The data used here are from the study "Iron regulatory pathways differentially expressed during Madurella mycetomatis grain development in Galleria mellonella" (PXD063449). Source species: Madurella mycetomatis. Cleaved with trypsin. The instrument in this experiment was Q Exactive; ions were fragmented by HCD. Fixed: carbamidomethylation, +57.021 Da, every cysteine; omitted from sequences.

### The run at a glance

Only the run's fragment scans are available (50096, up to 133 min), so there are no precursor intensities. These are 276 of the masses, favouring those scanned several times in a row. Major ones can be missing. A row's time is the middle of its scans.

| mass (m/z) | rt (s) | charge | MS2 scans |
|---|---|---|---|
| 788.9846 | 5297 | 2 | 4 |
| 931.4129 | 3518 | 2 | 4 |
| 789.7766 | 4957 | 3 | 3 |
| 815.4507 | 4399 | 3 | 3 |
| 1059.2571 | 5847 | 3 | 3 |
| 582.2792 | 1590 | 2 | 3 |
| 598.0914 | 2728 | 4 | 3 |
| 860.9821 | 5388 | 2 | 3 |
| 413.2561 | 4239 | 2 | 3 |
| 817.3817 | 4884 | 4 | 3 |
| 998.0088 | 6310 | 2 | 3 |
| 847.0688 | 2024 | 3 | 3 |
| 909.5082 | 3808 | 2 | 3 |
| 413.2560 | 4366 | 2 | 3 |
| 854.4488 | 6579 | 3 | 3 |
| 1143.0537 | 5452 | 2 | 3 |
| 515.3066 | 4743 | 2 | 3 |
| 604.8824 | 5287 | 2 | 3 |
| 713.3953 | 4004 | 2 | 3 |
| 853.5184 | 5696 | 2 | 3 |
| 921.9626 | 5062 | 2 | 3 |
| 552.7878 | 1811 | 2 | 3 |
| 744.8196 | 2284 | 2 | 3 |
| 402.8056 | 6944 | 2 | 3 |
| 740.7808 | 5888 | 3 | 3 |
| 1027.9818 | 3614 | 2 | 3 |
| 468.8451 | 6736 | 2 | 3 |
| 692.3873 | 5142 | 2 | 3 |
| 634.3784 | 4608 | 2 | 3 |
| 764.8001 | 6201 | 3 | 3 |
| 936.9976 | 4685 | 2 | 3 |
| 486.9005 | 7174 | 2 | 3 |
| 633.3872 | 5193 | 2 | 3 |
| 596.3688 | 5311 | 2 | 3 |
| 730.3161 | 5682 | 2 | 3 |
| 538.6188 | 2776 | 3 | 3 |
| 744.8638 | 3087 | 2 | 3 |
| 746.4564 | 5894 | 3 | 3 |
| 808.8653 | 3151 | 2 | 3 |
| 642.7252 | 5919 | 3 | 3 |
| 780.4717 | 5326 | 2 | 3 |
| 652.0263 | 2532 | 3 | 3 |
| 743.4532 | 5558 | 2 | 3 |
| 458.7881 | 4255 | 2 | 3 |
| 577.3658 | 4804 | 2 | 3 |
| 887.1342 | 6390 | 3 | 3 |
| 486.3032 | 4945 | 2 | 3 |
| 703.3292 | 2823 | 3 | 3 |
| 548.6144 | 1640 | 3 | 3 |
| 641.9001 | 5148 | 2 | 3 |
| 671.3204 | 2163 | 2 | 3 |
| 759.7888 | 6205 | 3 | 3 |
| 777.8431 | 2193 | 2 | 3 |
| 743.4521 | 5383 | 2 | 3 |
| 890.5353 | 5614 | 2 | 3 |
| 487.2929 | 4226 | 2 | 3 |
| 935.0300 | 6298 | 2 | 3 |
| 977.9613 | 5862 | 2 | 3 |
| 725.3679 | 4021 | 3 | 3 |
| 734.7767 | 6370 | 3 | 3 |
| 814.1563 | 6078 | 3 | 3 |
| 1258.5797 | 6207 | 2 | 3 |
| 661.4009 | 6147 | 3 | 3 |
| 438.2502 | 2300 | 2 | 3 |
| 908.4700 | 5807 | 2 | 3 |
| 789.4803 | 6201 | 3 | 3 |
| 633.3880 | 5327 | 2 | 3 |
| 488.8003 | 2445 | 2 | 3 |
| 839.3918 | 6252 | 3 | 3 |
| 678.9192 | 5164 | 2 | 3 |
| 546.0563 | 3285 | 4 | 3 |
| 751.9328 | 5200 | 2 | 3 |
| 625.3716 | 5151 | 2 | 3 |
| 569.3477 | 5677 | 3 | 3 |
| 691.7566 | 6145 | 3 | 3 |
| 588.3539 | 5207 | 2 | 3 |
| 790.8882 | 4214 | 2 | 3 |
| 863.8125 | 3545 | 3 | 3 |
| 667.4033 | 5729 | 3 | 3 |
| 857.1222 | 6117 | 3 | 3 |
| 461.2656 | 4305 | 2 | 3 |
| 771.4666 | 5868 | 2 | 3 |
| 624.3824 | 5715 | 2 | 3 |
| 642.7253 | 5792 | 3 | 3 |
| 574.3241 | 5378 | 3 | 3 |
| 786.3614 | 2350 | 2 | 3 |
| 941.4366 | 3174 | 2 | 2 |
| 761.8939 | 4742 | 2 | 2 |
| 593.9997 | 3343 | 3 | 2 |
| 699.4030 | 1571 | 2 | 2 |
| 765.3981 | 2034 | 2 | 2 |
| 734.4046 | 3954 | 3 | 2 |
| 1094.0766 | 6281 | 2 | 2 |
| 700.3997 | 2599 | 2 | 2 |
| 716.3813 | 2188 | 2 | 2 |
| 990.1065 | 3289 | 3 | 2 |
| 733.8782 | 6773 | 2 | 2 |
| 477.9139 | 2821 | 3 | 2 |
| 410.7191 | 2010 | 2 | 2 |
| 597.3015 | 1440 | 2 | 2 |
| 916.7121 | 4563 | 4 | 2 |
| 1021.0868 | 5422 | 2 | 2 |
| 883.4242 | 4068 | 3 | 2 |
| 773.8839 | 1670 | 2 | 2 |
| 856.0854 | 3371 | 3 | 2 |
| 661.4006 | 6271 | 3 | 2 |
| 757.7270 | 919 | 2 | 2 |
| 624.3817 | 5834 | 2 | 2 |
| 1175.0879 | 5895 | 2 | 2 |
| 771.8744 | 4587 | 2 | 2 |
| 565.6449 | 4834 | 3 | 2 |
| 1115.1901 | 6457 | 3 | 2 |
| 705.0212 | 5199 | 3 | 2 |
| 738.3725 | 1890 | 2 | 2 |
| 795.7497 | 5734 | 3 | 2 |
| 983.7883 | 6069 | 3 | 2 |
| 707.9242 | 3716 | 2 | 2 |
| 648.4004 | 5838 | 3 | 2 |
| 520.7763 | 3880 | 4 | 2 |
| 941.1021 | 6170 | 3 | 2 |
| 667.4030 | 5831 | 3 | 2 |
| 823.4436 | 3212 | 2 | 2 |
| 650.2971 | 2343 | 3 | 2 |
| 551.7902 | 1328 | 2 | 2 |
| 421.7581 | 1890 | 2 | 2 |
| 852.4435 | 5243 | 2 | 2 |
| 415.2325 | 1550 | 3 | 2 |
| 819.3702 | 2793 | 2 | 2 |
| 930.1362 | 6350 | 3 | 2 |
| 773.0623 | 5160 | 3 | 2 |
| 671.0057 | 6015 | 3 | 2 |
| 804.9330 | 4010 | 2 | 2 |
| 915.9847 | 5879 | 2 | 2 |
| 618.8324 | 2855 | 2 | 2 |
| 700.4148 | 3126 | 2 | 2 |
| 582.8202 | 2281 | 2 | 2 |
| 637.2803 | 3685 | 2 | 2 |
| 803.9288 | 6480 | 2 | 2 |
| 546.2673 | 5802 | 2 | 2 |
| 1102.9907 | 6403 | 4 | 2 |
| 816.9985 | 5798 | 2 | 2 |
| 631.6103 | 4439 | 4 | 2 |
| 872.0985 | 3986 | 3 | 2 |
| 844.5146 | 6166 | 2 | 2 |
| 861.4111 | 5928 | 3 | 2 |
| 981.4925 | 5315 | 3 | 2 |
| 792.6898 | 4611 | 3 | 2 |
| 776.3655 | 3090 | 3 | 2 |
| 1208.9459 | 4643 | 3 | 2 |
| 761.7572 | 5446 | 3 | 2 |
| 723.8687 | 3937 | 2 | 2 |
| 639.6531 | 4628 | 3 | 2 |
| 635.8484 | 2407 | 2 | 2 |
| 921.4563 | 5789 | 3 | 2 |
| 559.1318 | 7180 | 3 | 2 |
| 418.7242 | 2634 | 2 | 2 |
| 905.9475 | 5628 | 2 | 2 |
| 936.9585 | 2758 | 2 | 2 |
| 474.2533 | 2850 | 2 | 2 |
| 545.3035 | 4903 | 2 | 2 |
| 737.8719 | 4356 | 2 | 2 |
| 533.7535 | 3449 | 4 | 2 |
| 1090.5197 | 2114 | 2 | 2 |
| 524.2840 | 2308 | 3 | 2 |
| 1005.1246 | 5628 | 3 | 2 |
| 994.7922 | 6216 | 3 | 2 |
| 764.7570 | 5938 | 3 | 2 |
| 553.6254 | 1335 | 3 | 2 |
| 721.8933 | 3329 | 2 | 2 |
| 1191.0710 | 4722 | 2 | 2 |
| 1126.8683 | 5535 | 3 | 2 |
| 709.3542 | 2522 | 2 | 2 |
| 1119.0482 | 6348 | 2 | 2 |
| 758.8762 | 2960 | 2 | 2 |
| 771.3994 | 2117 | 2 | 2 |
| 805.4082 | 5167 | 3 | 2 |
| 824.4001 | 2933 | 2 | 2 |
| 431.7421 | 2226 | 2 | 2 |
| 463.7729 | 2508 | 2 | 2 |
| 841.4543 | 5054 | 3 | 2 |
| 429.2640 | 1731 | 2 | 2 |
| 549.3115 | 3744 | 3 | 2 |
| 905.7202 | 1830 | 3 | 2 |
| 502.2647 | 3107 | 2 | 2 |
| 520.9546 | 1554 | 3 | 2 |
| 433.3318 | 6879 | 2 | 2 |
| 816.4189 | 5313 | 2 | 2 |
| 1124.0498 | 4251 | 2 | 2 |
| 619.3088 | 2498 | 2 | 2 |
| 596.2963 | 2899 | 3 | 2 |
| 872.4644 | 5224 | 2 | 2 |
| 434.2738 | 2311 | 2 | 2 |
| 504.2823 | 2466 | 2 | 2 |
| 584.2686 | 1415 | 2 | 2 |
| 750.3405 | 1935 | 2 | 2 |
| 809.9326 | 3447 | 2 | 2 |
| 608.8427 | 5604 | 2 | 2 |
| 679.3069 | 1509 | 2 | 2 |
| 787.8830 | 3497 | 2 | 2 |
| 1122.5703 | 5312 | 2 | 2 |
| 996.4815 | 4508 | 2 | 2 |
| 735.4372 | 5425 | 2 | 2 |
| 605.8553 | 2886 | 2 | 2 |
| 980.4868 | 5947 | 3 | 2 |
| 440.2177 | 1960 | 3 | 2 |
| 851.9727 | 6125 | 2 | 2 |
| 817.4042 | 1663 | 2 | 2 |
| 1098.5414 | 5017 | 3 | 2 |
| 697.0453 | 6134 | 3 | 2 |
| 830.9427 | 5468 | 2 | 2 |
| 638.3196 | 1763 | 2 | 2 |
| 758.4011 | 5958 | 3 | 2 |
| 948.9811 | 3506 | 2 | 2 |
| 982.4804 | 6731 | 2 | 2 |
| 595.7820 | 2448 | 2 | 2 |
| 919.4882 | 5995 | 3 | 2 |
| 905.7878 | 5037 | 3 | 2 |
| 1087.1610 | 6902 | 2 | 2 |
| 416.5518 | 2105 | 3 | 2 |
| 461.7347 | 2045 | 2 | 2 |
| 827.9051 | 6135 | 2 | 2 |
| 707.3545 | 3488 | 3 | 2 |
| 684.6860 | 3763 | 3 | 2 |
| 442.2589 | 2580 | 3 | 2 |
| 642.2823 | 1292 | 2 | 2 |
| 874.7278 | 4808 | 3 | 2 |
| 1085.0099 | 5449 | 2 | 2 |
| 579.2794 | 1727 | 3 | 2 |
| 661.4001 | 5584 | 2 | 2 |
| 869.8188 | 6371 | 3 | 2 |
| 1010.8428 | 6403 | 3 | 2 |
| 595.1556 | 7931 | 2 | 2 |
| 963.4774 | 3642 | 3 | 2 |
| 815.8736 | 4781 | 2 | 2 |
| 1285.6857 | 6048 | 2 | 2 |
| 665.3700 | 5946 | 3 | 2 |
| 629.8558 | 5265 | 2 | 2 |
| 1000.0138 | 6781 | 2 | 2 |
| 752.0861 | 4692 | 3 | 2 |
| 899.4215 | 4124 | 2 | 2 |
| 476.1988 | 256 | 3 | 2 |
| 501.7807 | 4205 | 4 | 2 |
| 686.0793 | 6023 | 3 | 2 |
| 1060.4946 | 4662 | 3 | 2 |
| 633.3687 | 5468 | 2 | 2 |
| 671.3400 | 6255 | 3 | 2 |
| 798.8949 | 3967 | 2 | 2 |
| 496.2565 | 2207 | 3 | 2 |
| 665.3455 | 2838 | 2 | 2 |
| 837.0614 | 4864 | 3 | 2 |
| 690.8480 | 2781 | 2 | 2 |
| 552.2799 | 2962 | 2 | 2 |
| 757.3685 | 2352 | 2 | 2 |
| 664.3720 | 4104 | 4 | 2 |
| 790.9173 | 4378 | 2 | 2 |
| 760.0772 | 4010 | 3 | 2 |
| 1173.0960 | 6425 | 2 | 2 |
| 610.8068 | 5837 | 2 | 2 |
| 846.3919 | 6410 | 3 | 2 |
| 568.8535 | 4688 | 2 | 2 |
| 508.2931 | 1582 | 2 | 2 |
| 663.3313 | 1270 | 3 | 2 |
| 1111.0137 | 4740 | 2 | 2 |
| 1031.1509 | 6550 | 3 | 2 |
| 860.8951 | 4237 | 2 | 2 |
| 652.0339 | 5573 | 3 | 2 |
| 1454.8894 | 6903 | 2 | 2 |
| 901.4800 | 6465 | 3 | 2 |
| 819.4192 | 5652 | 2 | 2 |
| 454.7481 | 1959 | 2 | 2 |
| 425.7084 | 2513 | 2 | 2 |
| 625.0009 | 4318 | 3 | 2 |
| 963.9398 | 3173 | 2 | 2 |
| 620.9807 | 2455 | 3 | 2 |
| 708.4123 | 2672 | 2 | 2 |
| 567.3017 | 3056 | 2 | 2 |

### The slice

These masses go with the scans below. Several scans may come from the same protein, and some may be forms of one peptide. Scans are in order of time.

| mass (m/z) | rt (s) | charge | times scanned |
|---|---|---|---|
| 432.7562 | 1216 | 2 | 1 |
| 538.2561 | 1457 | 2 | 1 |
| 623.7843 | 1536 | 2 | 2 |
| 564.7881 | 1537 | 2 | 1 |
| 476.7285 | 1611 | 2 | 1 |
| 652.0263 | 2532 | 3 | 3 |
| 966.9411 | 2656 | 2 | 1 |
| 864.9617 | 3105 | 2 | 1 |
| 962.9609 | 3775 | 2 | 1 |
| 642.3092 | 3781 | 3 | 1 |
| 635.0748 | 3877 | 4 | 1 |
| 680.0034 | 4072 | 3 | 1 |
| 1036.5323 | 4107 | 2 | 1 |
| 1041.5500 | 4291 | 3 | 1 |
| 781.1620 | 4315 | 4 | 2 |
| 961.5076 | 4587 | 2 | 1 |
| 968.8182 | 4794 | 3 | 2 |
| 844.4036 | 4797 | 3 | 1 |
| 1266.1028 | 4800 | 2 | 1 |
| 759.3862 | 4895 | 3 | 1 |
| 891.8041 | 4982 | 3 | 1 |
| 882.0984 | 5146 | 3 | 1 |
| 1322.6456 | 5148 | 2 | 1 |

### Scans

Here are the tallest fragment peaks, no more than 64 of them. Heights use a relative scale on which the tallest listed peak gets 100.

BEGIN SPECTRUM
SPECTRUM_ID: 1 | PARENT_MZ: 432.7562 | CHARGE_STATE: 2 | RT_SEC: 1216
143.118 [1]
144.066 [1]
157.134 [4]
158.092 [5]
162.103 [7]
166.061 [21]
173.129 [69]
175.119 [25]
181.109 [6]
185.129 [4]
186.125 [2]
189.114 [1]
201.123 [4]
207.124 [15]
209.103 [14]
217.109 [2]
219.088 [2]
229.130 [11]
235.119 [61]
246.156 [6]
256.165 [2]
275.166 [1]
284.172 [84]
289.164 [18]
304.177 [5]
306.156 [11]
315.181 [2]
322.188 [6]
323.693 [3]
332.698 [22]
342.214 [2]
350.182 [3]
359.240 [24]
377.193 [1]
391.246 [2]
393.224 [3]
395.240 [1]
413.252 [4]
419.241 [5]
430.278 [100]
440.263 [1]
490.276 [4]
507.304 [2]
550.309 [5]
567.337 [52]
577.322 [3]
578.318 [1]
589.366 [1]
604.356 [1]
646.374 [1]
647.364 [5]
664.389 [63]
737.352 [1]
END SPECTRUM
Assignment: SLPHAIAR - 99%
From: Actin (MMYC01_205364, A0A175W1E5)
Matched peaks:
- 175.119: y1
- 246.156: y2
- 359.240: y3
- 430.278: y4
- 567.337: y5
- 284.172: y5^2
- 664.389: y6
- 332.698: y6^2
- 201.123: b2
- 158.092: y1-NH3
- 229.130: y2-NH3
- 342.214: y3-NH3
- 413.252: y4-NH3
- 550.309: y5-NH3
- 647.364: y6-NH3
- 173.129: a2
- 157.134: internal-AI-CO
- 181.109: internal-HA-CO
- 185.129: internal-AI
- 207.124: internal-PH-CO
- 209.103: internal-HA
- 235.119: internal-PH
- 256.165: internal-AIA
- 306.156: internal-PHA
- 322.188: internal-HAI
- 393.224: internal-HAIA
- 419.241: internal-LPHA
- 490.276: internal-PHAIA

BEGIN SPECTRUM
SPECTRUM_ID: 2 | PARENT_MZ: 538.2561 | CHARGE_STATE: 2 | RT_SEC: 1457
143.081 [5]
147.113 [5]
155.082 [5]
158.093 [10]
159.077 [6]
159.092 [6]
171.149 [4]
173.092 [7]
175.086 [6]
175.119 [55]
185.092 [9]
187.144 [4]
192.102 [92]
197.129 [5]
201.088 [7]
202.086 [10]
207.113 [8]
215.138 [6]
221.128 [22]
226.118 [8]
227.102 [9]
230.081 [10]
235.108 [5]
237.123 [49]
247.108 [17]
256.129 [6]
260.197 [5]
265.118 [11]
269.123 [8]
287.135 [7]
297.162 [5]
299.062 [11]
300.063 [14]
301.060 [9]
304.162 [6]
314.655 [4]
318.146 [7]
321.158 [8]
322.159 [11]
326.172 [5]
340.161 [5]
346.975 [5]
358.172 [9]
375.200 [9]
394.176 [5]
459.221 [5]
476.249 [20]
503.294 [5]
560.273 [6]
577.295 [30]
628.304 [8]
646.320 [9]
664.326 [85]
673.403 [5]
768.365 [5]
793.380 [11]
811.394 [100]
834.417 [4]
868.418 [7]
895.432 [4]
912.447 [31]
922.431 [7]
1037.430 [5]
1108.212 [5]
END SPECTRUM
Assignment: YTFSTTAER - 99%
From: Actin (MMYC01_205364, A0A175W1E5)
Matched peaks:
- 175.119: y1
- 304.162: y2
- 375.200: y3
- 476.249: y4
- 577.295: y5
- 664.326: y6
- 811.394: y7
- 912.447: y8
- 265.118: b2
- 158.093: y1-NH3
- 287.135: y2-NH3
- 358.172: y3-NH3
- 459.221: y4-NH3
- 560.273: y5-NH3
- 646.320: y6-H2O
- 793.380: y7-H2O
- 247.108: b2-H2O
- 394.176: b3-H2O
- 237.123: a2
- 155.082: internal-TA-H2O
- 173.092: internal-TA
- 201.088: internal-AE
- 207.113: internal-FS-CO
- 235.108: internal-FS

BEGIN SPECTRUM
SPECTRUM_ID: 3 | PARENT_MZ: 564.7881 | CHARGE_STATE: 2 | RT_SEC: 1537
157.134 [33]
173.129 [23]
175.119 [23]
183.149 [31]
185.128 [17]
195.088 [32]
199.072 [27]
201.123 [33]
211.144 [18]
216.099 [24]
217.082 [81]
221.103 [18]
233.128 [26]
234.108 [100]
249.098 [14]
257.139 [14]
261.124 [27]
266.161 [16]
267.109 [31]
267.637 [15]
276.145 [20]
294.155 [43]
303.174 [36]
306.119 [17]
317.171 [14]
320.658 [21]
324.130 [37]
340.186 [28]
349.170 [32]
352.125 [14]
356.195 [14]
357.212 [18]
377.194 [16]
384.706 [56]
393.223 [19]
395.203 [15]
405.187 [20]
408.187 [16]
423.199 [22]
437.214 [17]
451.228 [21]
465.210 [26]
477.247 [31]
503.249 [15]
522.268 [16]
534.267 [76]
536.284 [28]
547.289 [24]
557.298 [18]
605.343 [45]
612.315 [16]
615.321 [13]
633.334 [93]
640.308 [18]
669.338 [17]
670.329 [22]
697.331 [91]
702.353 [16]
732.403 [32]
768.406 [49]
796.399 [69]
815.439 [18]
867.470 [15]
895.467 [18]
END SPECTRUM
Assignment: YPIEHGVVTN - 98%
From: Actin (MMYC01_205364, A0A175W1E5)
Matched peaks:
- 234.108: y2
- 261.124: b2
- 503.249: b4
- 640.308: b5
- 320.658: b5^2
- 697.331: b6
- 349.170: b6^2
- 796.399: b7
- 895.467: b8
- 216.099: y2-H2O
- 217.082: y2-NH3
- 356.195: b3-H2O
- 233.128: a2
- 612.315: a5
- 669.338: a6
- 768.406: a7
- 867.470: a8
- 294.155: internal-HGV
- 306.119: internal-EHG-H2O
- 324.130: internal-EHG
- 340.186: internal-PIE
- 357.212: internal-GVVT
- 393.223: internal-HGVV
- 423.199: internal-EHGV
- 437.214: internal-IEHG
- 477.247: internal-PIEH
- 534.267: internal-PIEHG
- 633.334: internal-PIEHGV

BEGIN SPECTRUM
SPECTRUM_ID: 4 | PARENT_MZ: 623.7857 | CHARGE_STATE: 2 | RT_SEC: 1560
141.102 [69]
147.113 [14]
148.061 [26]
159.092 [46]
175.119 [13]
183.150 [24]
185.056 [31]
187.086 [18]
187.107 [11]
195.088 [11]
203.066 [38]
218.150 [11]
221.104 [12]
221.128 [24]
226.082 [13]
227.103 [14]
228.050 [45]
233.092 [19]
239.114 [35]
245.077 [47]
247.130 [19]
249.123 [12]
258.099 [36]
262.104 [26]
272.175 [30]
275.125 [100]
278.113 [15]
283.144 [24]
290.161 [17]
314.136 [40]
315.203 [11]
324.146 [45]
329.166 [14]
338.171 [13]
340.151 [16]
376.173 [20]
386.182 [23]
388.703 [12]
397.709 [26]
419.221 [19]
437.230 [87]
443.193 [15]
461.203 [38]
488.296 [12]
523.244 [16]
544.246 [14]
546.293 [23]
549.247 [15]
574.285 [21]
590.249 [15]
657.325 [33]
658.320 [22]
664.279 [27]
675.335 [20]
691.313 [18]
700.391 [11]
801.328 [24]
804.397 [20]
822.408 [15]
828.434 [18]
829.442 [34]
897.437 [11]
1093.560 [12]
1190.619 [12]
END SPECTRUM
Assignment: IWHHTFYNE - 99%
From: Actin (MMYC01_205364, A0A175W1E5)
Matched peaks:
- 148.061: y1
- 262.104: y2
- 437.230: b3
- 574.285: b4
- 675.335: b5
- 338.171: b5^2
- 822.408: b6
- 245.077: y2-NH3
- 419.221: b3-H2O
- 657.325: b5-H2O
- 329.166: b5-H2O^2
- 804.397: b6-H2O
- 272.175: a2
- 546.293: a4
- 376.173: internal-HHT
- 386.182: internal-HTF
- 461.203: internal-WHH
- 523.244: internal-HHTF
- 549.247: internal-HTFY
- 159.092: imm(W)

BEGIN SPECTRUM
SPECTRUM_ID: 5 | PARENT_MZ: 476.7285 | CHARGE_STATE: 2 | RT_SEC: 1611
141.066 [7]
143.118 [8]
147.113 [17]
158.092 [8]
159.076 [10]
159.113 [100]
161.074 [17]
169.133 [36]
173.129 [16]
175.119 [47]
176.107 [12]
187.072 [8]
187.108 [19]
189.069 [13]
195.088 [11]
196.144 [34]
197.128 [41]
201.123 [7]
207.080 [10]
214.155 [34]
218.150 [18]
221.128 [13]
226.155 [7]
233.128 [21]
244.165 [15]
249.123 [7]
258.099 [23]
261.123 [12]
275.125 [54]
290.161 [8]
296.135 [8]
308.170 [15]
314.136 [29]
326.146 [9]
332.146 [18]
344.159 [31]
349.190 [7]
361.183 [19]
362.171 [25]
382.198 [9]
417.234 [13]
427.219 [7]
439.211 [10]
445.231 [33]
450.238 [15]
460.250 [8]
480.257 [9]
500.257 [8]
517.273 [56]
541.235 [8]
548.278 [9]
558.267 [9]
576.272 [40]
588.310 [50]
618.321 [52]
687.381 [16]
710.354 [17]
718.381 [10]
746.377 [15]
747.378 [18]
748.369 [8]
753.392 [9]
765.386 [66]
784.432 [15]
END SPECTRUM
Assignment: HHGIMIGMG - 99%
From: Actin (MMYC01_205364, A0A175W1E5)
Matched peaks:
- 207.080: y2
- 275.125: b2
- 332.146: b3
- 445.231: b4
- 576.272: b5
- 746.377: b7
- 439.211: b8^2
- 189.069: y2-H2O
- 314.136: b3-H2O
- 427.219: b4-H2O
- 417.234: a4
- 548.278: a5
- 718.381: a7

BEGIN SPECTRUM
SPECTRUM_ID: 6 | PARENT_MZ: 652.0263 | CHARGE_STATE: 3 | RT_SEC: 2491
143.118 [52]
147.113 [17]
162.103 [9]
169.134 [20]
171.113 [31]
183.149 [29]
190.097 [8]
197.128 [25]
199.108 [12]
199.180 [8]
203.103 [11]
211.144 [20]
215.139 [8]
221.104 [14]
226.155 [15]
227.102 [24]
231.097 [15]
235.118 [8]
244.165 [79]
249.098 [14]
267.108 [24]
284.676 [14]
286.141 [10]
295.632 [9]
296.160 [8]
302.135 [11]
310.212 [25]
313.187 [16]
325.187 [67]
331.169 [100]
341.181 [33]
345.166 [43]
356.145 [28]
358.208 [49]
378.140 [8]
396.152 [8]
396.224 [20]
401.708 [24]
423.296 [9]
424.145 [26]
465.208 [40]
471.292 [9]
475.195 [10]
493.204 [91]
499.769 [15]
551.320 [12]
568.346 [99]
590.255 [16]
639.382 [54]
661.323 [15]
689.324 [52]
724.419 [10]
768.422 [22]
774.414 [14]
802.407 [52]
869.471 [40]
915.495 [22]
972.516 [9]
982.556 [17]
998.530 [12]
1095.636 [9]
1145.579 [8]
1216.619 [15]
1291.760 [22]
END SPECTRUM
Assignment: VAPEEHPVLLTEAPINPK - 99%
From: Actin (MMYC01_205364, A0A175W1E5)
Matched peaks:
- 147.113: y1
- 244.165: y2
- 358.208: y3
- 471.292: y4
- 568.346: y5
- 284.676: y5^2
- 639.382: y6
- 768.422: y7
- 869.471: y8
- 982.556: y9
- 1095.636: y10
- 1291.760: y12
- 171.113: b2
- 972.516: b9
- 226.155: y2-H2O
- 341.181: y3-NH3
- 551.320: y5-NH3
- 143.118: a2
- 302.135: internal-TEA
- 310.212: internal-PVL
- 325.187: internal-PIN
- 356.145: internal-PEE
- 378.140: internal-EEH-H2O
- 396.152: internal-EEH
- 396.224: internal-APIN
- 423.296: internal-PVLL
- 493.204: internal-PEEH
- 590.255: internal-PEEHP
- 689.324: internal-PEEHPV

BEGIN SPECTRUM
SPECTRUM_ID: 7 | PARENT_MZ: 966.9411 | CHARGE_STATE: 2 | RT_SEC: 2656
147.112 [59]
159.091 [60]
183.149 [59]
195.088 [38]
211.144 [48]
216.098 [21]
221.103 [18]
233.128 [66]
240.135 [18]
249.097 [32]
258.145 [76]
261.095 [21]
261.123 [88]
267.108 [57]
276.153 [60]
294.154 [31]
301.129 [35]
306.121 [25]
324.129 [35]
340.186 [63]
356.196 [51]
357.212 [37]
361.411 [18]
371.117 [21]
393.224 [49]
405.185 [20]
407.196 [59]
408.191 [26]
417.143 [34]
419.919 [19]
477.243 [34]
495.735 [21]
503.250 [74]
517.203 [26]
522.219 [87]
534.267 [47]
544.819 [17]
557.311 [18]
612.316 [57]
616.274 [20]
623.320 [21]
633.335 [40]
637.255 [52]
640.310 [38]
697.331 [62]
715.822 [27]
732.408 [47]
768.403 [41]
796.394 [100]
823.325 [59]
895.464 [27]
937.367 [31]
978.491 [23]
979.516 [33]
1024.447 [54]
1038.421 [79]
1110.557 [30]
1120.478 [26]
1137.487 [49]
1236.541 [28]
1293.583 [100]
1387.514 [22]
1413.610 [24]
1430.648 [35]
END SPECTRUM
Compared with scan 3, the neutral mass is about 804.31 Da heavier. Shared peaks include that scan's b2, b4, b5, b6, b7 and b8. Moved by the same mass: that scan's y2 to 1038.421 (y8 here).
Assignment: YPIEHGVVTNWDDMEK - 99%
From: Actin (MMYC01_205364, A0A175W1E5)
Matched peaks:
- 147.112: y1
- 276.153: y2
- 407.196: y3
- 522.219: y4
- 637.255: y5
- 823.325: y6
- 937.367: y7
- 1038.421: y8
- 1137.487: y9
- 1236.541: y10
- 1293.583: y11
- 1430.648: y12
- 715.822: y12^2
- 261.123: b2
- 503.250: b4
- 640.310: b5
- 697.331: b6
- 796.394: b7
- 895.464: b8
- 1110.557: b10
- 258.145: y2-H2O
- 1120.478: y9-NH3
- 1413.610: y12-NH3
- 356.196: b3-H2O
- 978.491: b9-H2O
- 233.128: a2
- 612.316: a5
- 768.403: a7
- 183.149: internal-PI-CO
- 195.088: internal-HG
- 211.144: internal-PI
- 216.098: internal-TN
- 249.097: internal-EH-H2O
- 267.108: internal-EH
- 294.154: internal-HGV
- 301.129: internal-NW
- 306.121: internal-EHG-H2O
- 324.129: internal-EHG
- 340.186: internal-PIE
- 357.212: internal-GVVT
- 393.224: internal-HGVV
- 417.143: internal-WDD
- 477.243: internal-PIEH
- 517.203: internal-TNWD
- 534.267: internal-PIEHG
- 633.335: internal-PIEHGV
- 159.091: imm(W)

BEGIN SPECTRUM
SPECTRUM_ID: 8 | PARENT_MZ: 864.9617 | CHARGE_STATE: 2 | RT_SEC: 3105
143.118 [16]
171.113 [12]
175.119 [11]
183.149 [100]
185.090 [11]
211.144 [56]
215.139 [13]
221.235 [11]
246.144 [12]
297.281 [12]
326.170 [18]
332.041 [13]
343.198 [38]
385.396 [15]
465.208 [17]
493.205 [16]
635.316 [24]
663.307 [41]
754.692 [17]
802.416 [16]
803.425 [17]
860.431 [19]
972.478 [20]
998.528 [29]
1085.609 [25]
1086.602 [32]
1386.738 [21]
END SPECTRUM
Against scan 6, the neutral mass is about 225.15 Da lighter. Shared peaks include that scan's b2. Shifted by that mass: that scan's y4 to 246.144 (y2 here), y5 to 343.198 (y3 here).
Assignment: VAPEEHPVLLTEAPIN - 90%
From: Actin (MMYC01_205364, A0A175W1E5)
Matched peaks:
- 246.144: y2
- 343.198: y3
- 171.113: b2
- 663.307: b6
- 1085.609: b10
- 1386.738: b13
- 326.170: y3-NH3
- 143.118: a2
- 635.316: a6
- 493.205: internal-PEEH

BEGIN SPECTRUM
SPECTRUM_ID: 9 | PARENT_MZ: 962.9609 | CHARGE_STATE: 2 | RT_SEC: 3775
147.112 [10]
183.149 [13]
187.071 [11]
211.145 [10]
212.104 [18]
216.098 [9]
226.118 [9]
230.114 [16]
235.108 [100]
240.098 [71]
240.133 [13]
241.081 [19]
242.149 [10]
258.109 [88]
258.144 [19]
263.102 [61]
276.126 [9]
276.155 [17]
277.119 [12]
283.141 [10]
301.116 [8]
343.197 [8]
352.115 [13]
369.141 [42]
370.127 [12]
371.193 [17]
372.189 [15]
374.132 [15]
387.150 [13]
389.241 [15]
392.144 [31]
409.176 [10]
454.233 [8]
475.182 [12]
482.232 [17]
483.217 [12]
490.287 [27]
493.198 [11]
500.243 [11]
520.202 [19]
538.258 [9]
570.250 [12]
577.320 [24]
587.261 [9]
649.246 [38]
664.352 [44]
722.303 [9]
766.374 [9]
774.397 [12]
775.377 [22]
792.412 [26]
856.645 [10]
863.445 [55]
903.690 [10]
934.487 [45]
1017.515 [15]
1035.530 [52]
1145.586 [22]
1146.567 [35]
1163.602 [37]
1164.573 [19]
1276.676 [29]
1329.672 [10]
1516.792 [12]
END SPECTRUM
Assignment: DFEQEIQTAAQSSTLEK - 99%
From: Actin (MMYC01_205364, A0A175W1E5)
Matched peaks:
- 147.112: y1
- 276.155: y2
- 389.241: y3
- 490.287: y4
- 577.320: y5
- 664.352: y6
- 792.412: y7
- 863.445: y8
- 934.487: y9
- 1035.530: y10
- 1163.602: y11
- 1276.676: y12
- 263.102: b2
- 392.144: b3
- 520.202: b4
- 649.246: b5
- 258.144: y2-H2O
- 774.397: y7-H2O
- 775.377: y7-NH3
- 1017.515: y10-H2O
- 1145.586: y11-H2O
- 1146.567: y11-NH3
- 374.132: b3-H2O
- 235.108: a2
- 212.104: internal-QT-H2O
- 216.098: internal-QS
- 230.114: internal-QT
- 240.098: internal-EQ-H2O
- 242.149: internal-IQ
- 258.109: internal-EQ
- 277.119: internal-FE
- 343.197: internal-IQT
- 369.141: internal-EQE-H2O
- 371.193: internal-QEI
- 372.189: internal-QTAA
- 387.150: internal-EQE

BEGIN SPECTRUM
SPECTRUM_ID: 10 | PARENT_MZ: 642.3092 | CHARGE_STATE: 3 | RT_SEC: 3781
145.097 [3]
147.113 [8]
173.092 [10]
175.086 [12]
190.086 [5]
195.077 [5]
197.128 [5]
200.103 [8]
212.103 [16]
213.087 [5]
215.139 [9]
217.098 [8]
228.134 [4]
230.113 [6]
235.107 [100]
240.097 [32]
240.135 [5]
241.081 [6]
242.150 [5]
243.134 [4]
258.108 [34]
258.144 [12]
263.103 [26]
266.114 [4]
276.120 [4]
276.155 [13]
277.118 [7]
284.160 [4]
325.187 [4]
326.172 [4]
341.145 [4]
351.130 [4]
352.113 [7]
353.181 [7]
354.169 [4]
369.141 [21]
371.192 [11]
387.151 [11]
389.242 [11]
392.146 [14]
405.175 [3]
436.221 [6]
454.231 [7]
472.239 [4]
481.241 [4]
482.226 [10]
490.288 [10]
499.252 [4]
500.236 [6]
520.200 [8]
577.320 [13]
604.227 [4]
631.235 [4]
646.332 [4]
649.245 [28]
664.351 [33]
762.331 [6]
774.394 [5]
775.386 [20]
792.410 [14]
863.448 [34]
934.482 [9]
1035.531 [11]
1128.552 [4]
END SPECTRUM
The same neutral mass as scan 9, in a different charge state and at about the same time. Recurring here: that scan's y3, y4, y5, y6, y7, y8, y9 and y10.
Assignment: DFEQEIQTAAQSSTLEK - 99%
From: Actin (MMYC01_205364, A0A175W1E5)
Matched peaks:
- 147.113: y1
- 276.155: y2
- 389.242: y3
- 490.288: y4
- 577.320: y5
- 664.351: y6
- 792.410: y7
- 863.448: y8
- 934.482: y9
- 1035.531: y10
- 263.103: b2
- 392.146: b3
- 520.200: b4
- 649.245: b5
- 762.331: b6
- 258.144: y2-H2O
- 774.394: y7-H2O
- 775.386: y7-NH3
- 631.235: b5-H2O
- 235.107: a2
- 145.097: internal-TA-CO
- 173.092: internal-TA
- 197.128: internal-TL-H2O
- 200.103: internal-AQ
- 212.103: internal-QT-H2O
- 215.139: internal-TL
- 230.113: internal-QT
- 240.097: internal-EQ-H2O
- 242.150: internal-IQ
- 243.134: internal-EI
- 258.108: internal-EQ
- 276.120: internal-SST
- 277.118: internal-FE
- 353.181: internal-QEI-H2O
- 369.141: internal-EQE-H2O
- 371.192: internal-QEI
- 387.151: internal-EQE
- 405.175: internal-FEQ
- 472.239: internal-EIQT
- 499.252: internal-QEIQ
- 500.236: internal-EQEI

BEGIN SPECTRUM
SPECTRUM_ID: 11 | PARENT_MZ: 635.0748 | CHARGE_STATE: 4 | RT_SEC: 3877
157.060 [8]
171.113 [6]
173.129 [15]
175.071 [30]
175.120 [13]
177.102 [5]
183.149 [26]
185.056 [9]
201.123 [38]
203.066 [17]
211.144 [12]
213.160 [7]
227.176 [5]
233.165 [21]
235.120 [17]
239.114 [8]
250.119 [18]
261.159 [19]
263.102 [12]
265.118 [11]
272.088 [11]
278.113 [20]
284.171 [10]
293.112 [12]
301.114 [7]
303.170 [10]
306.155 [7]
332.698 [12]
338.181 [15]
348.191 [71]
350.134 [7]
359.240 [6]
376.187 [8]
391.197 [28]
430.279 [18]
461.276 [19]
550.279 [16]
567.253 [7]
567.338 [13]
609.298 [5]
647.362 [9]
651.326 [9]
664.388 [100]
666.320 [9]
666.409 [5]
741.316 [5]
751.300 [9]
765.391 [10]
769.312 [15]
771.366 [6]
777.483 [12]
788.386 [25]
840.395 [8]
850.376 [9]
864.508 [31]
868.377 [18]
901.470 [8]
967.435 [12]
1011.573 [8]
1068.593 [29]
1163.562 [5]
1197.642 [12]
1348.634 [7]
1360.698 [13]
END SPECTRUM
Against scan 1, this peptide measures about 1672.77 Da heavier. Recurring here: that scan's y1, y3, y4, y5, y5^2, y6 and y6^2.
Assignment: DSGDGVTHVVPIYEGFSLPHAIAR - 99%
From: Actin (MMYC01_205364, A0A175W1E5)
Matched peaks:
- 175.120: y1
- 359.240: y3
- 430.279: y4
- 567.338: y5
- 284.171: y5^2
- 664.388: y6
- 332.698: y6^2
- 777.483: y7
- 864.508: y8
- 1011.573: y9
- 1068.593: y10
- 1197.642: y11
- 1360.698: y12
- 203.066: b2
- 769.312: b8
- 868.377: b9
- 967.435: b10
- 788.386: b23^3
- 647.362: y6-NH3
- 185.056: b2-H2O
- 751.300: b8-H2O
- 850.376: b9-H2O
- 175.071: a2
- 741.316: a8
- 173.129: internal-VT-CO
- 183.149: internal-PI-CO
- 201.123: internal-VT
- 211.144: internal-PI
- 235.120: internal-PH
- 239.114: internal-TH
- 265.118: internal-YE-CO
- 293.112: internal-YE
- 306.155: internal-PHA
- 338.181: internal-VTH
- 348.191: internal-FSL
- 350.134: internal-YEG

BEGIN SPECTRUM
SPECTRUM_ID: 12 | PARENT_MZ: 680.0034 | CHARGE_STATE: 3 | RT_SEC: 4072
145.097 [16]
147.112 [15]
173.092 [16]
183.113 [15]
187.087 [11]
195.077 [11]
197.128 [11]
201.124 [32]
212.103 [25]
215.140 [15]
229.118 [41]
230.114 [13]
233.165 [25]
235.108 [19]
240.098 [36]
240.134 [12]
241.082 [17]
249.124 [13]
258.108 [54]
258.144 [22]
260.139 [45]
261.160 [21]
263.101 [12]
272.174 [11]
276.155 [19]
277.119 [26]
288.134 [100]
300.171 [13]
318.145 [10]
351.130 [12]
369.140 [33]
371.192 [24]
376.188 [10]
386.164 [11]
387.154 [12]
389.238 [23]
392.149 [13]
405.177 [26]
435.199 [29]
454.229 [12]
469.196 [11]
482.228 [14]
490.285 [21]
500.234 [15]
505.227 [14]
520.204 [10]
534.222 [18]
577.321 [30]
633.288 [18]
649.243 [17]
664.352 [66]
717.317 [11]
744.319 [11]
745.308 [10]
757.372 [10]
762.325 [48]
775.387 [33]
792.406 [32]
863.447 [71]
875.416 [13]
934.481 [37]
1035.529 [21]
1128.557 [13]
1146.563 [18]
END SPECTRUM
Compared with scan 9, this peptide measures about 113.08 Da heavier. Recurring here: scan 9's y3, y4, y5, y6, y7, y8, y9 and y10. Shifted by that mass: that scan's b2 to 376.188 (b3 here), b3 to 505.227 (b4 here), b4 to 633.288 (b5 here), b5 to 762.325 (b6 here).
Assignment: LDFEQEIQTAAQSSTLEK - 99%
From: Actin (MMYC01_205364, A0A175W1E5)
Matched peaks:
- 147.112: y1
- 276.155: y2
- 389.238: y3
- 490.285: y4
- 577.321: y5
- 664.352: y6
- 792.406: y7
- 863.447: y8
- 934.481: y9
- 1035.529: y10
- 229.118: b2
- 376.188: b3
- 505.227: b4
- 633.288: b5
- 762.325: b6
- 875.416: b7
- 258.144: y2-H2O
- 775.387: y7-NH3
- 1146.563: y11-NH3
- 744.319: b6-H2O
- 745.308: b6-NH3
- 201.124: a2
- 145.097: internal-TA-CO
- 173.092: internal-TA
- 197.128: internal-TL-H2O
- 212.103: internal-QT-H2O
- 215.140: internal-TL
- 230.114: internal-QT
- 235.108: internal-DF-CO
- 240.098: internal-EQ-H2O
- 249.124: internal-FE-CO
- 258.108: internal-EQ
- 263.101: internal-DF
- 277.119: internal-FE
- 371.192: internal-QEI
- 405.177: internal-FEQ
- 500.234: internal-EQEI
- 520.204: internal-DFEQ
- 534.222: internal-FEQE

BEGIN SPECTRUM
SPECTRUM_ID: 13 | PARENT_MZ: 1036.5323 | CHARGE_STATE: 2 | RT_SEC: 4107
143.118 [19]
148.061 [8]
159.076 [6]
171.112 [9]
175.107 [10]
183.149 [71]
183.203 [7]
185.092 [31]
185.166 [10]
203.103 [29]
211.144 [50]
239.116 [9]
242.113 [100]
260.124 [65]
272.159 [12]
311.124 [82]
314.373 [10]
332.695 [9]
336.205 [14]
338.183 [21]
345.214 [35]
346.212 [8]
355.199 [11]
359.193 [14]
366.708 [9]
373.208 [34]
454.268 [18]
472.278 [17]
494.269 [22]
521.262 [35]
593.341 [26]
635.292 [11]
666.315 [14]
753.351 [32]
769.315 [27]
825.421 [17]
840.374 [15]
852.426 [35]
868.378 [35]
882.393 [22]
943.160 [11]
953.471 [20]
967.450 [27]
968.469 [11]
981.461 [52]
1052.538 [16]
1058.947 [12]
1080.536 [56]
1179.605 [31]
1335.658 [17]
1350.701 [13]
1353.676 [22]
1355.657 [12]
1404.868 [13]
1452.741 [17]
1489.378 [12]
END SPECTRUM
Assignment: TTGIVLDSGDGVTHVVPIYE - 90%
From: Actin (MMYC01_205364, A0A175W1E5)
Matched peaks:
- 148.061: y1
- 311.124: y2
- 521.262: y4
- 203.103: b2
- 260.124: b3
- 373.208: b4
- 472.278: b5
- 1353.676: b14
- 1452.741: b15
- 185.092: b2-H2O
- 242.113: b3-H2O
- 355.199: b4-H2O
- 454.268: b5-H2O
- 1335.658: b14-H2O
- 175.107: a2
- 345.214: a4
- 272.159: internal-TGI
- 336.205: internal-HVV
- 338.183: internal-VTH

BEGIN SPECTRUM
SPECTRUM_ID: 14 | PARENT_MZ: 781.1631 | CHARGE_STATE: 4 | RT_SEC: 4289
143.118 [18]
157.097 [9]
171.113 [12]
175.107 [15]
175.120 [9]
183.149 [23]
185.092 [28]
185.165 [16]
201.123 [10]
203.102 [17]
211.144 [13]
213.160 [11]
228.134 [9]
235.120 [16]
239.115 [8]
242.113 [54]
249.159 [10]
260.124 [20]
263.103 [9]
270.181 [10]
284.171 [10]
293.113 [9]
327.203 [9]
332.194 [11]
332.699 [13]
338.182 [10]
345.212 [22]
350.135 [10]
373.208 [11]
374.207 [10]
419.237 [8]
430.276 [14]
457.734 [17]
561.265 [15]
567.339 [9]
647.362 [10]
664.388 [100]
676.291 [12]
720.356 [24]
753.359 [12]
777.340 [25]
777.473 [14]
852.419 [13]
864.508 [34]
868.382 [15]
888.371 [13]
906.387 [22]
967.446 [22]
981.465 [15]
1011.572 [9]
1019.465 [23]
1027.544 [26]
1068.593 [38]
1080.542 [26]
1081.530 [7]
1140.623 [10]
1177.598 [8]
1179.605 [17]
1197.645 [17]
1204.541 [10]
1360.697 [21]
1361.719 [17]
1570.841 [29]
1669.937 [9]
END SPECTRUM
Against scan 11, the neutral mass is about 584.35 Da heavier. Recurring here: scan 11's y6, y6^2, y7, y8, y9, y10, y11 and y12.
Assignment: TTGIVLDSGDGVTHVVPIYEGFSLPHAIAR - 99%
From: Actin (MMYC01_205364, A0A175W1E5)
Matched peaks:
- 175.120: y1
- 430.276: y4
- 567.339: y5
- 284.171: y5^2
- 664.388: y6
- 332.699: y6^2
- 777.473: y7
- 864.508: y8
- 1011.572: y9
- 1068.593: y10
- 1197.645: y11
- 1360.697: y12
- 1570.841: y14
- 203.102: b2
- 260.124: b3
- 373.208: b4
- 647.362: y6-NH3
- 185.092: b2-H2O
- 242.113: b3-H2O
- 175.107: a2
- 345.212: a4
- 143.118: internal-GI-CO
- 157.097: internal-GV
- 171.113: internal-GI
- 183.149: internal-PI-CO
- 185.165: internal-IV-CO
- 201.123: internal-VT
- 211.144: internal-PI
- 213.160: internal-IV
- 235.120: internal-PH
- 239.115: internal-TH
- 270.181: internal-GIV
- 293.113: internal-YE
- 338.182: internal-VTH
- 350.135: internal-YEG
- 374.207: internal-PIY

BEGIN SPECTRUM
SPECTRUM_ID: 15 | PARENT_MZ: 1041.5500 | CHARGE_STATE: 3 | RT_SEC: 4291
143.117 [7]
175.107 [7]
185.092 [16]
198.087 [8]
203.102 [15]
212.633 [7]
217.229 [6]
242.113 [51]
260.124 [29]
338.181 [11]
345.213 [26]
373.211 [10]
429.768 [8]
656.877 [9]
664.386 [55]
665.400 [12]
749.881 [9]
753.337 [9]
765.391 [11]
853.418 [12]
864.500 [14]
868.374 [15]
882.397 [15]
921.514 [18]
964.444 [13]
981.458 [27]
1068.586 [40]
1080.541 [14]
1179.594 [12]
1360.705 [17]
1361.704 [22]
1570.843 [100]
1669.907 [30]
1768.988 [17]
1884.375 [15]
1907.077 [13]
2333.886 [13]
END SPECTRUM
Assignment: TTGIVLDSGDGVTHVVPIYEGFSLPHAIAR via the M+1 peak - 90%
From: Actin (MMYC01_205364, A0A175W1E5)
Matched peaks:
- 664.386: y6
- 864.500: y8
- 1068.586: y10
- 1360.705: y12
- 1570.843: y14
- 1669.907: y15
- 1768.988: y16
- 203.102: b2
- 260.124: b3
- 373.211: b4
- 185.092: b2-H2O
- 242.113: b3-H2O
- 175.107: a2
- 345.213: a4
- 338.181: internal-VTH
- 1361.704: y12 isotope

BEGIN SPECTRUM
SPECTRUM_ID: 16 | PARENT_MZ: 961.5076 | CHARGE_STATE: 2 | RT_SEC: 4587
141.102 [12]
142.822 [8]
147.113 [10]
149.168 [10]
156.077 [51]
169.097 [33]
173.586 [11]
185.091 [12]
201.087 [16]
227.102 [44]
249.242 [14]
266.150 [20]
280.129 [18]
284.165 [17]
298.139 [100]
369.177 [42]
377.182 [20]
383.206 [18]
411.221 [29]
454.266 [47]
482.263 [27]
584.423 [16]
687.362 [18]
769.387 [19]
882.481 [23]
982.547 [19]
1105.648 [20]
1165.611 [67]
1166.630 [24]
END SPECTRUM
Assignment: APEALFQPSVLGLESGGIH - 99%
From: Actin (MMYC01_205364, A0A175W1E5)
Matched peaks:
- 156.077: y1
- 383.206: y4
- 769.387: y8
- 882.481: y9
- 1165.611: y12
- 169.097: b2
- 298.139: b3
- 369.177: b4
- 482.263: b5
- 280.129: b3-H2O
- 141.102: a2
- 454.266: a5
- 185.091: internal-PS
- 201.087: internal-EA
- 227.102: internal-PE
- 411.221: internal-PEAL

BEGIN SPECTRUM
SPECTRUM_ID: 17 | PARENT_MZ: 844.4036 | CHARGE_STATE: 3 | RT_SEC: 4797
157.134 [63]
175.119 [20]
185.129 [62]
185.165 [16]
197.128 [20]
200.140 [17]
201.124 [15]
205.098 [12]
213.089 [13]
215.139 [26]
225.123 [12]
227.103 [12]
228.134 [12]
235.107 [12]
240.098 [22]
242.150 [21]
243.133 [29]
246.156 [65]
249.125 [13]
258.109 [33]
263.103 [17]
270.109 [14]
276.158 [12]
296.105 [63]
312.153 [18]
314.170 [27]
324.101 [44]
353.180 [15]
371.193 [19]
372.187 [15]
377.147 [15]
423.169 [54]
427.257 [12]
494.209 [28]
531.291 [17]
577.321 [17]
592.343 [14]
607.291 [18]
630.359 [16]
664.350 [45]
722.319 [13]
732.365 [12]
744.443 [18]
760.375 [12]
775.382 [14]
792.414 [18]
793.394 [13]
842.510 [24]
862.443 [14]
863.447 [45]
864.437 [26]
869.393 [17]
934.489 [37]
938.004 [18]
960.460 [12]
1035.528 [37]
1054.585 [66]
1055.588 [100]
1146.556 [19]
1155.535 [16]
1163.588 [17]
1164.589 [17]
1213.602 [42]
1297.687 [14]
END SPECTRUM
Compared with scan 12, this peptide measures about 493.20 Da heavier. Recurring here: scan 12's y2, y5, y6, y7, y8, y9 and y10. Shifted by that mass: scan 12's b2 to 722.319 (b6 here), b3 to 869.393 (b7 here).
Assignment: CYVALDFEQEIQTAAQSSTLEK - 99%
From: Actin (MMYC01_205364, A0A175W1E5)
Matched peaks:
- 276.158: y2
- 577.321: y5
- 664.350: y6
- 792.414: y7
- 863.447: y8
- 934.489: y9
- 1035.528: y10
- 1163.588: y11
- 324.101: b2
- 423.169: b3
- 494.209: b4
- 607.291: b5
- 722.319: b6
- 869.393: b7
- 775.382: y7-NH3
- 1146.556: y11-NH3
- 296.105: a2
- 353.180: internal-QEI-H2O
- 371.193: internal-QEI
- 372.187: internal-QTAA
- 1164.589: y11 isotope

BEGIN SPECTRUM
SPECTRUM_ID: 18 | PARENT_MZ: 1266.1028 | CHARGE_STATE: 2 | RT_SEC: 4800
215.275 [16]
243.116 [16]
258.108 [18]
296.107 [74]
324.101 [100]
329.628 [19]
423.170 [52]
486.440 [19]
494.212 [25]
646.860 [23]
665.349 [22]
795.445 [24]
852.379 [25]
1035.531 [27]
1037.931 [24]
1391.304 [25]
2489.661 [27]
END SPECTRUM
The same neutral mass as scan 17, in a different charge state and at about the same time. The peaks in common include that scan's b2, b3, b4 and y10.
Assignment: CYVALDFEQEIQTAAQSSTLEK - 60%
From: Actin (MMYC01_205364, A0A175W1E5), if the peptide is right
Matched peaks:
- 1035.531: y10
- 324.101: b2
- 423.170: b3
- 494.212: b4
- 296.107: a2
- 258.108: internal-EQ

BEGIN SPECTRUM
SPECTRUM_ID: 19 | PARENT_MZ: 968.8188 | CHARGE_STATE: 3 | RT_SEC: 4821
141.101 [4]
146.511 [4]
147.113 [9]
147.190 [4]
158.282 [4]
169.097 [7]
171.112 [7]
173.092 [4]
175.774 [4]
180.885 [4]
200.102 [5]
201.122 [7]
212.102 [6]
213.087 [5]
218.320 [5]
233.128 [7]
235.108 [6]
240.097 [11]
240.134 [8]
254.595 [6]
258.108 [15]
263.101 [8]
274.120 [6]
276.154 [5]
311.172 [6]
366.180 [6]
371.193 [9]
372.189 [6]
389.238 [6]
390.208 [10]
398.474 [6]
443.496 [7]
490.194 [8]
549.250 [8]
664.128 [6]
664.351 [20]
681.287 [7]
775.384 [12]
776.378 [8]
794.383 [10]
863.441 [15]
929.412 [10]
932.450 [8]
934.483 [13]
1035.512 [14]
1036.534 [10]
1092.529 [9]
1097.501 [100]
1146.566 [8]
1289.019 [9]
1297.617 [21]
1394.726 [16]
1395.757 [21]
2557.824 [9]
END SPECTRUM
Assignment: EKLCYVALDFEQEIQTAAQSSTLEK via the M+3 peak - 90%
From: Actin (MMYC01_205364, A0A175W1E5)
Matched peaks:
- 147.113: y1
- 276.154: y2
- 389.238: y3
- 664.351: y6
- 863.441: y8
- 934.483: y9
- 1035.512: y10
- 1092.529: b9
- 1146.566: y11-NH3
- 240.134: b2-H2O
- 775.384: b6-H2O
- 371.193: internal-QEI
- 372.189: internal-QTAA

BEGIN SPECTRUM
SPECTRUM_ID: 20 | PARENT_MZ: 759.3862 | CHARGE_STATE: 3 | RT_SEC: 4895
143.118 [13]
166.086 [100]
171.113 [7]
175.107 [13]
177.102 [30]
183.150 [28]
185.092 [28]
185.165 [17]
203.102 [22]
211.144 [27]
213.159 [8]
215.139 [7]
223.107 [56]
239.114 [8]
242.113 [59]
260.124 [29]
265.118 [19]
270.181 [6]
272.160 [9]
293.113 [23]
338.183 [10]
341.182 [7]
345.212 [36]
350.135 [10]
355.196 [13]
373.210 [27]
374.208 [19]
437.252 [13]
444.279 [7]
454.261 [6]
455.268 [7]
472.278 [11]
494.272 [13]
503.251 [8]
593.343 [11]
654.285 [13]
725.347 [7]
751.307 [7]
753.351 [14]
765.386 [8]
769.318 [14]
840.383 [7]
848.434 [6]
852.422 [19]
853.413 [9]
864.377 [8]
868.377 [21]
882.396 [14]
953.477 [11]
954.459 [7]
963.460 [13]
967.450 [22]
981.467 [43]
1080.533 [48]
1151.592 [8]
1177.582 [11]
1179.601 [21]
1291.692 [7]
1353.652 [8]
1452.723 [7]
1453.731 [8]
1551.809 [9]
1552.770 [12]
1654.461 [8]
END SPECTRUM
Compared with scan 13, the neutral mass is about 204.09 Da heavier. Shared peaks include scan 13's b2, b3, b4, b5, b14 and b15. Shifted by that mass: scan 13's y4 to 725.347 (y6 here).
Assignment: TTGIVLDSGDGVTHVVPIYEGF - 90%
From: Actin (MMYC01_205364, A0A175W1E5)
Matched peaks:
- 166.086: y1
- 223.107: y2
- 725.347: y6
- 203.102: b2
- 260.124: b3
- 373.210: b4
- 472.278: b5
- 1353.652: b14
- 1452.723: b15
- 1551.809: b16
- 185.092: b2-H2O
- 242.113: b3-H2O
- 355.196: b4-H2O
- 454.261: b5-H2O
- 175.107: a2
- 345.212: a4
- 444.279: a5
- 270.181: internal-GIV
- 272.160: internal-TGI
- 338.183: internal-VTH
- 350.135: internal-YEG
- 374.208: internal-PIY
- 437.252: internal-VTHV
- 503.251: internal-PIYE
- 1453.731: b15 isotope

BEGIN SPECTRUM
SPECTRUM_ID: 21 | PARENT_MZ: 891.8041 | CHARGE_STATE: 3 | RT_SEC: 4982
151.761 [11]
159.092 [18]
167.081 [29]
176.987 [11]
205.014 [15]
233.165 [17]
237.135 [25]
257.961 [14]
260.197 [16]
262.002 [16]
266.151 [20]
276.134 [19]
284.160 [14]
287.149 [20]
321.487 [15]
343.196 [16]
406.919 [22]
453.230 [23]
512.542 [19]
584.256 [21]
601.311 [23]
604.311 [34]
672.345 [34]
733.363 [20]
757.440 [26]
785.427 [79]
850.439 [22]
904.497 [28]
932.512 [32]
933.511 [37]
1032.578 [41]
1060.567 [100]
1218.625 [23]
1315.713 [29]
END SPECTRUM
Assignment: FRAPEALFQPSVLGLESGGIHVTTF - 90%
From: Actin (MMYC01_205364, A0A175W1E5)
Matched peaks:
- 604.311: y5
- 601.311: b5
- 672.345: b6
- 785.427: b7
- 932.512: b8
- 1060.567: b9
- 287.149: b2-NH3
- 757.440: a7
- 266.151: internal-PSV-H2O
- 284.160: internal-PSV
- 933.511: b8 isotope

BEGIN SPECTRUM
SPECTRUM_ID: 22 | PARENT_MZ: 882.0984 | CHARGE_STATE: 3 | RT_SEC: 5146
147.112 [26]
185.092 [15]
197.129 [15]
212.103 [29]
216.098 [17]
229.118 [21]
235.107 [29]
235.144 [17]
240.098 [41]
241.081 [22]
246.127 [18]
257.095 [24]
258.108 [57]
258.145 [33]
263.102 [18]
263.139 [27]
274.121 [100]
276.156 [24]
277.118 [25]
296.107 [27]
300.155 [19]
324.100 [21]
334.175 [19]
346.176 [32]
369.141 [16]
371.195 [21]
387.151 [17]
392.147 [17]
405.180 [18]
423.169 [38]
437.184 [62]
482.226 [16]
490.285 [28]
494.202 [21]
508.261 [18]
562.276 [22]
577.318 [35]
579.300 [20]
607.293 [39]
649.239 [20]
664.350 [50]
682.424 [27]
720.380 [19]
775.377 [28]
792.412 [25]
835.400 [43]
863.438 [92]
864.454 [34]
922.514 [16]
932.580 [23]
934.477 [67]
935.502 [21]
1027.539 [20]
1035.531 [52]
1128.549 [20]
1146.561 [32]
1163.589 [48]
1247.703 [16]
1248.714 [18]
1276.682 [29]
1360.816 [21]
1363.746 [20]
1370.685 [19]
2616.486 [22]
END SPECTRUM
Against scan 17, the neutral mass is about 113.08 Da heavier. Shared peaks include that scan's y2, y5, y6, y7, y8, y9, y10 and y11. Shifted by that mass: scan 17's b2 to 437.184 (b3 here), b4 to 607.293 (b5 here), b5 to 720.380 (b6 here), b6 to 835.400 (b7 here).
Assignment: LCYVALDFEQEIQTAAQSSTLEK - 99%
From: Actin (MMYC01_205364, A0A175W1E5)
Matched peaks:
- 147.112: y1
- 276.156: y2
- 490.285: y4
- 577.318: y5
- 664.350: y6
- 792.412: y7
- 863.438: y8
- 934.477: y9
- 1035.531: y10
- 1163.589: y11
- 1276.682: y12
- 274.121: b2
- 437.184: b3
- 607.293: b5
- 720.380: b6
- 835.400: b7
- 258.145: y2-H2O
- 775.377: y7-NH3
- 1146.561: y11-NH3
- 246.127: a2
- 216.098: internal-QS
- 229.118: internal-LD
- 235.107: internal-DF-CO
- 235.144: internal-YV-CO
- 240.098: internal-EQ-H2O
- 258.108: internal-EQ
- 263.102: internal-DF
- 263.139: internal-YV
- 277.118: internal-FE
- 296.107: internal-CY-CO
- 300.155: internal-ALD
- 324.100: internal-CY
- 334.175: internal-YVA
- 369.141: internal-EQE-H2O
- 387.151: internal-EQE
- 392.147: internal-DFE
- 423.169: internal-CYV
- 494.202: internal-CYVA

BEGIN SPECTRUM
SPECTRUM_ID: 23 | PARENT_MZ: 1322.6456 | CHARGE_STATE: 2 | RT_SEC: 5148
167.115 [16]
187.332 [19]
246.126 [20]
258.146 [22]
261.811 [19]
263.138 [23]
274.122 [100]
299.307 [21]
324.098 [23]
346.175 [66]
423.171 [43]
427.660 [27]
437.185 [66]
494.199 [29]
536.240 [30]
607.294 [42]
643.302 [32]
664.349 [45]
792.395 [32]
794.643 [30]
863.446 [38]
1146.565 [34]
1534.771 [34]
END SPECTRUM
The same neutral mass as scan 22, in a different charge state and at about the same time. Shared peaks include that scan's b2, b3, b5, y6 and y8.
Assignment: LCYVALDFEQEIQTAAQSSTLEK - 90%
From: Actin (MMYC01_205364, A0A175W1E5)
Matched peaks:
- 664.349: y6
- 863.446: y8
- 274.122: b2
- 437.185: b3
- 607.294: b5
- 258.146: y2-H2O
- 1146.565: y11-NH3
- 246.126: a2
- 263.138: internal-YV
- 324.098: internal-CY
- 423.171: internal-CYV

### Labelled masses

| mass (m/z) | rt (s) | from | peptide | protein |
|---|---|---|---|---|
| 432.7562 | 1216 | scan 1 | SLPHAIAR | Actin (A0A175W1E5) |
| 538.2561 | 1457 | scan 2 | YTFSTTAER | Actin (A0A175W1E5) |
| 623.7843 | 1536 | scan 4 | IWHHTFYNE | Actin (A0A175W1E5) |
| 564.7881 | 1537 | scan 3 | YPIEHGVVTN | Actin (A0A175W1E5) |
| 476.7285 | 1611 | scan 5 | HHGIMIGMG | Actin (A0A175W1E5) |
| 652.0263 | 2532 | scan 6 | VAPEEHPVLLTEAPINPK | Actin (A0A175W1E5) |
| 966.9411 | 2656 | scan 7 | YPIEHGVVTNWDDMEK | Actin (A0A175W1E5) |
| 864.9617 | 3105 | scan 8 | VAPEEHPVLLTEAPIN | Actin (A0A175W1E5) |
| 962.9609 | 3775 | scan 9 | DFEQEIQTAAQSSTLEK | Actin (A0A175W1E5) |
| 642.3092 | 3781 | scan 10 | DFEQEIQTAAQSSTLEK | Actin (A0A175W1E5) |
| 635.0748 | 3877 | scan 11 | DSGDGVTHVVPIYEGFSLPHAIAR | Actin (A0A175W1E5) |
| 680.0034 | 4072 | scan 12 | LDFEQEIQTAAQSSTLEK | Actin (A0A175W1E5) |
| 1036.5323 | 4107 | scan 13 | TTGIVLDSGDGVTHVVPIYE | Actin (A0A175W1E5) |
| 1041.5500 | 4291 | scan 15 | TTGIVLDSGDGVTHVVPIYEGFSLPHAIAR via the M+1 peak | Actin (A0A175W1E5) |
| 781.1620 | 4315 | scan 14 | TTGIVLDSGDGVTHVVPIYEGFSLPHAIAR | Actin (A0A175W1E5) |
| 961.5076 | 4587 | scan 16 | APEALFQPSVLGLESGGIH | Actin (A0A175W1E5) |
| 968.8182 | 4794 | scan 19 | EKLCYVALDFEQEIQTAAQSSTLEK via the M+3 peak | Actin (A0A175W1E5) |
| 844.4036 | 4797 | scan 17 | CYVALDFEQEIQTAAQSSTLEK | Actin (A0A175W1E5) |
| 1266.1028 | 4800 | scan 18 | CYVALDFEQEIQTAAQSSTLEK (uncertain) | Actin (A0A175W1E5), if the peptide is right |
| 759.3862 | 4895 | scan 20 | TTGIVLDSGDGVTHVVPIYEGF | Actin (A0A175W1E5) |
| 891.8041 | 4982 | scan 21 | FRAPEALFQPSVLGLESGGIHVTTF | Actin (A0A175W1E5) |
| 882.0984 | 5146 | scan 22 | LCYVALDFEQEIQTAAQSSTLEK | Actin (A0A175W1E5) |
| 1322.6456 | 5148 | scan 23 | LCYVALDFEQEIQTAAQSSTLEK | Actin (A0A175W1E5) |

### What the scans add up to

- Scans 1, 2, 3, 4, 5, 6, 7, 8, 9, 10, 11, 12, 13, 14, 15, 16, 17, 19, 20, 21, 22 and 23: 19 peptides of Actin (MMYC01_205364, A0A175W1E5). These scans cover residues 40-48, 69-93, 96-113, 148-177, 198-206, 214-238 and 255-279 of its 375 residues. Scan 18 may belong here too.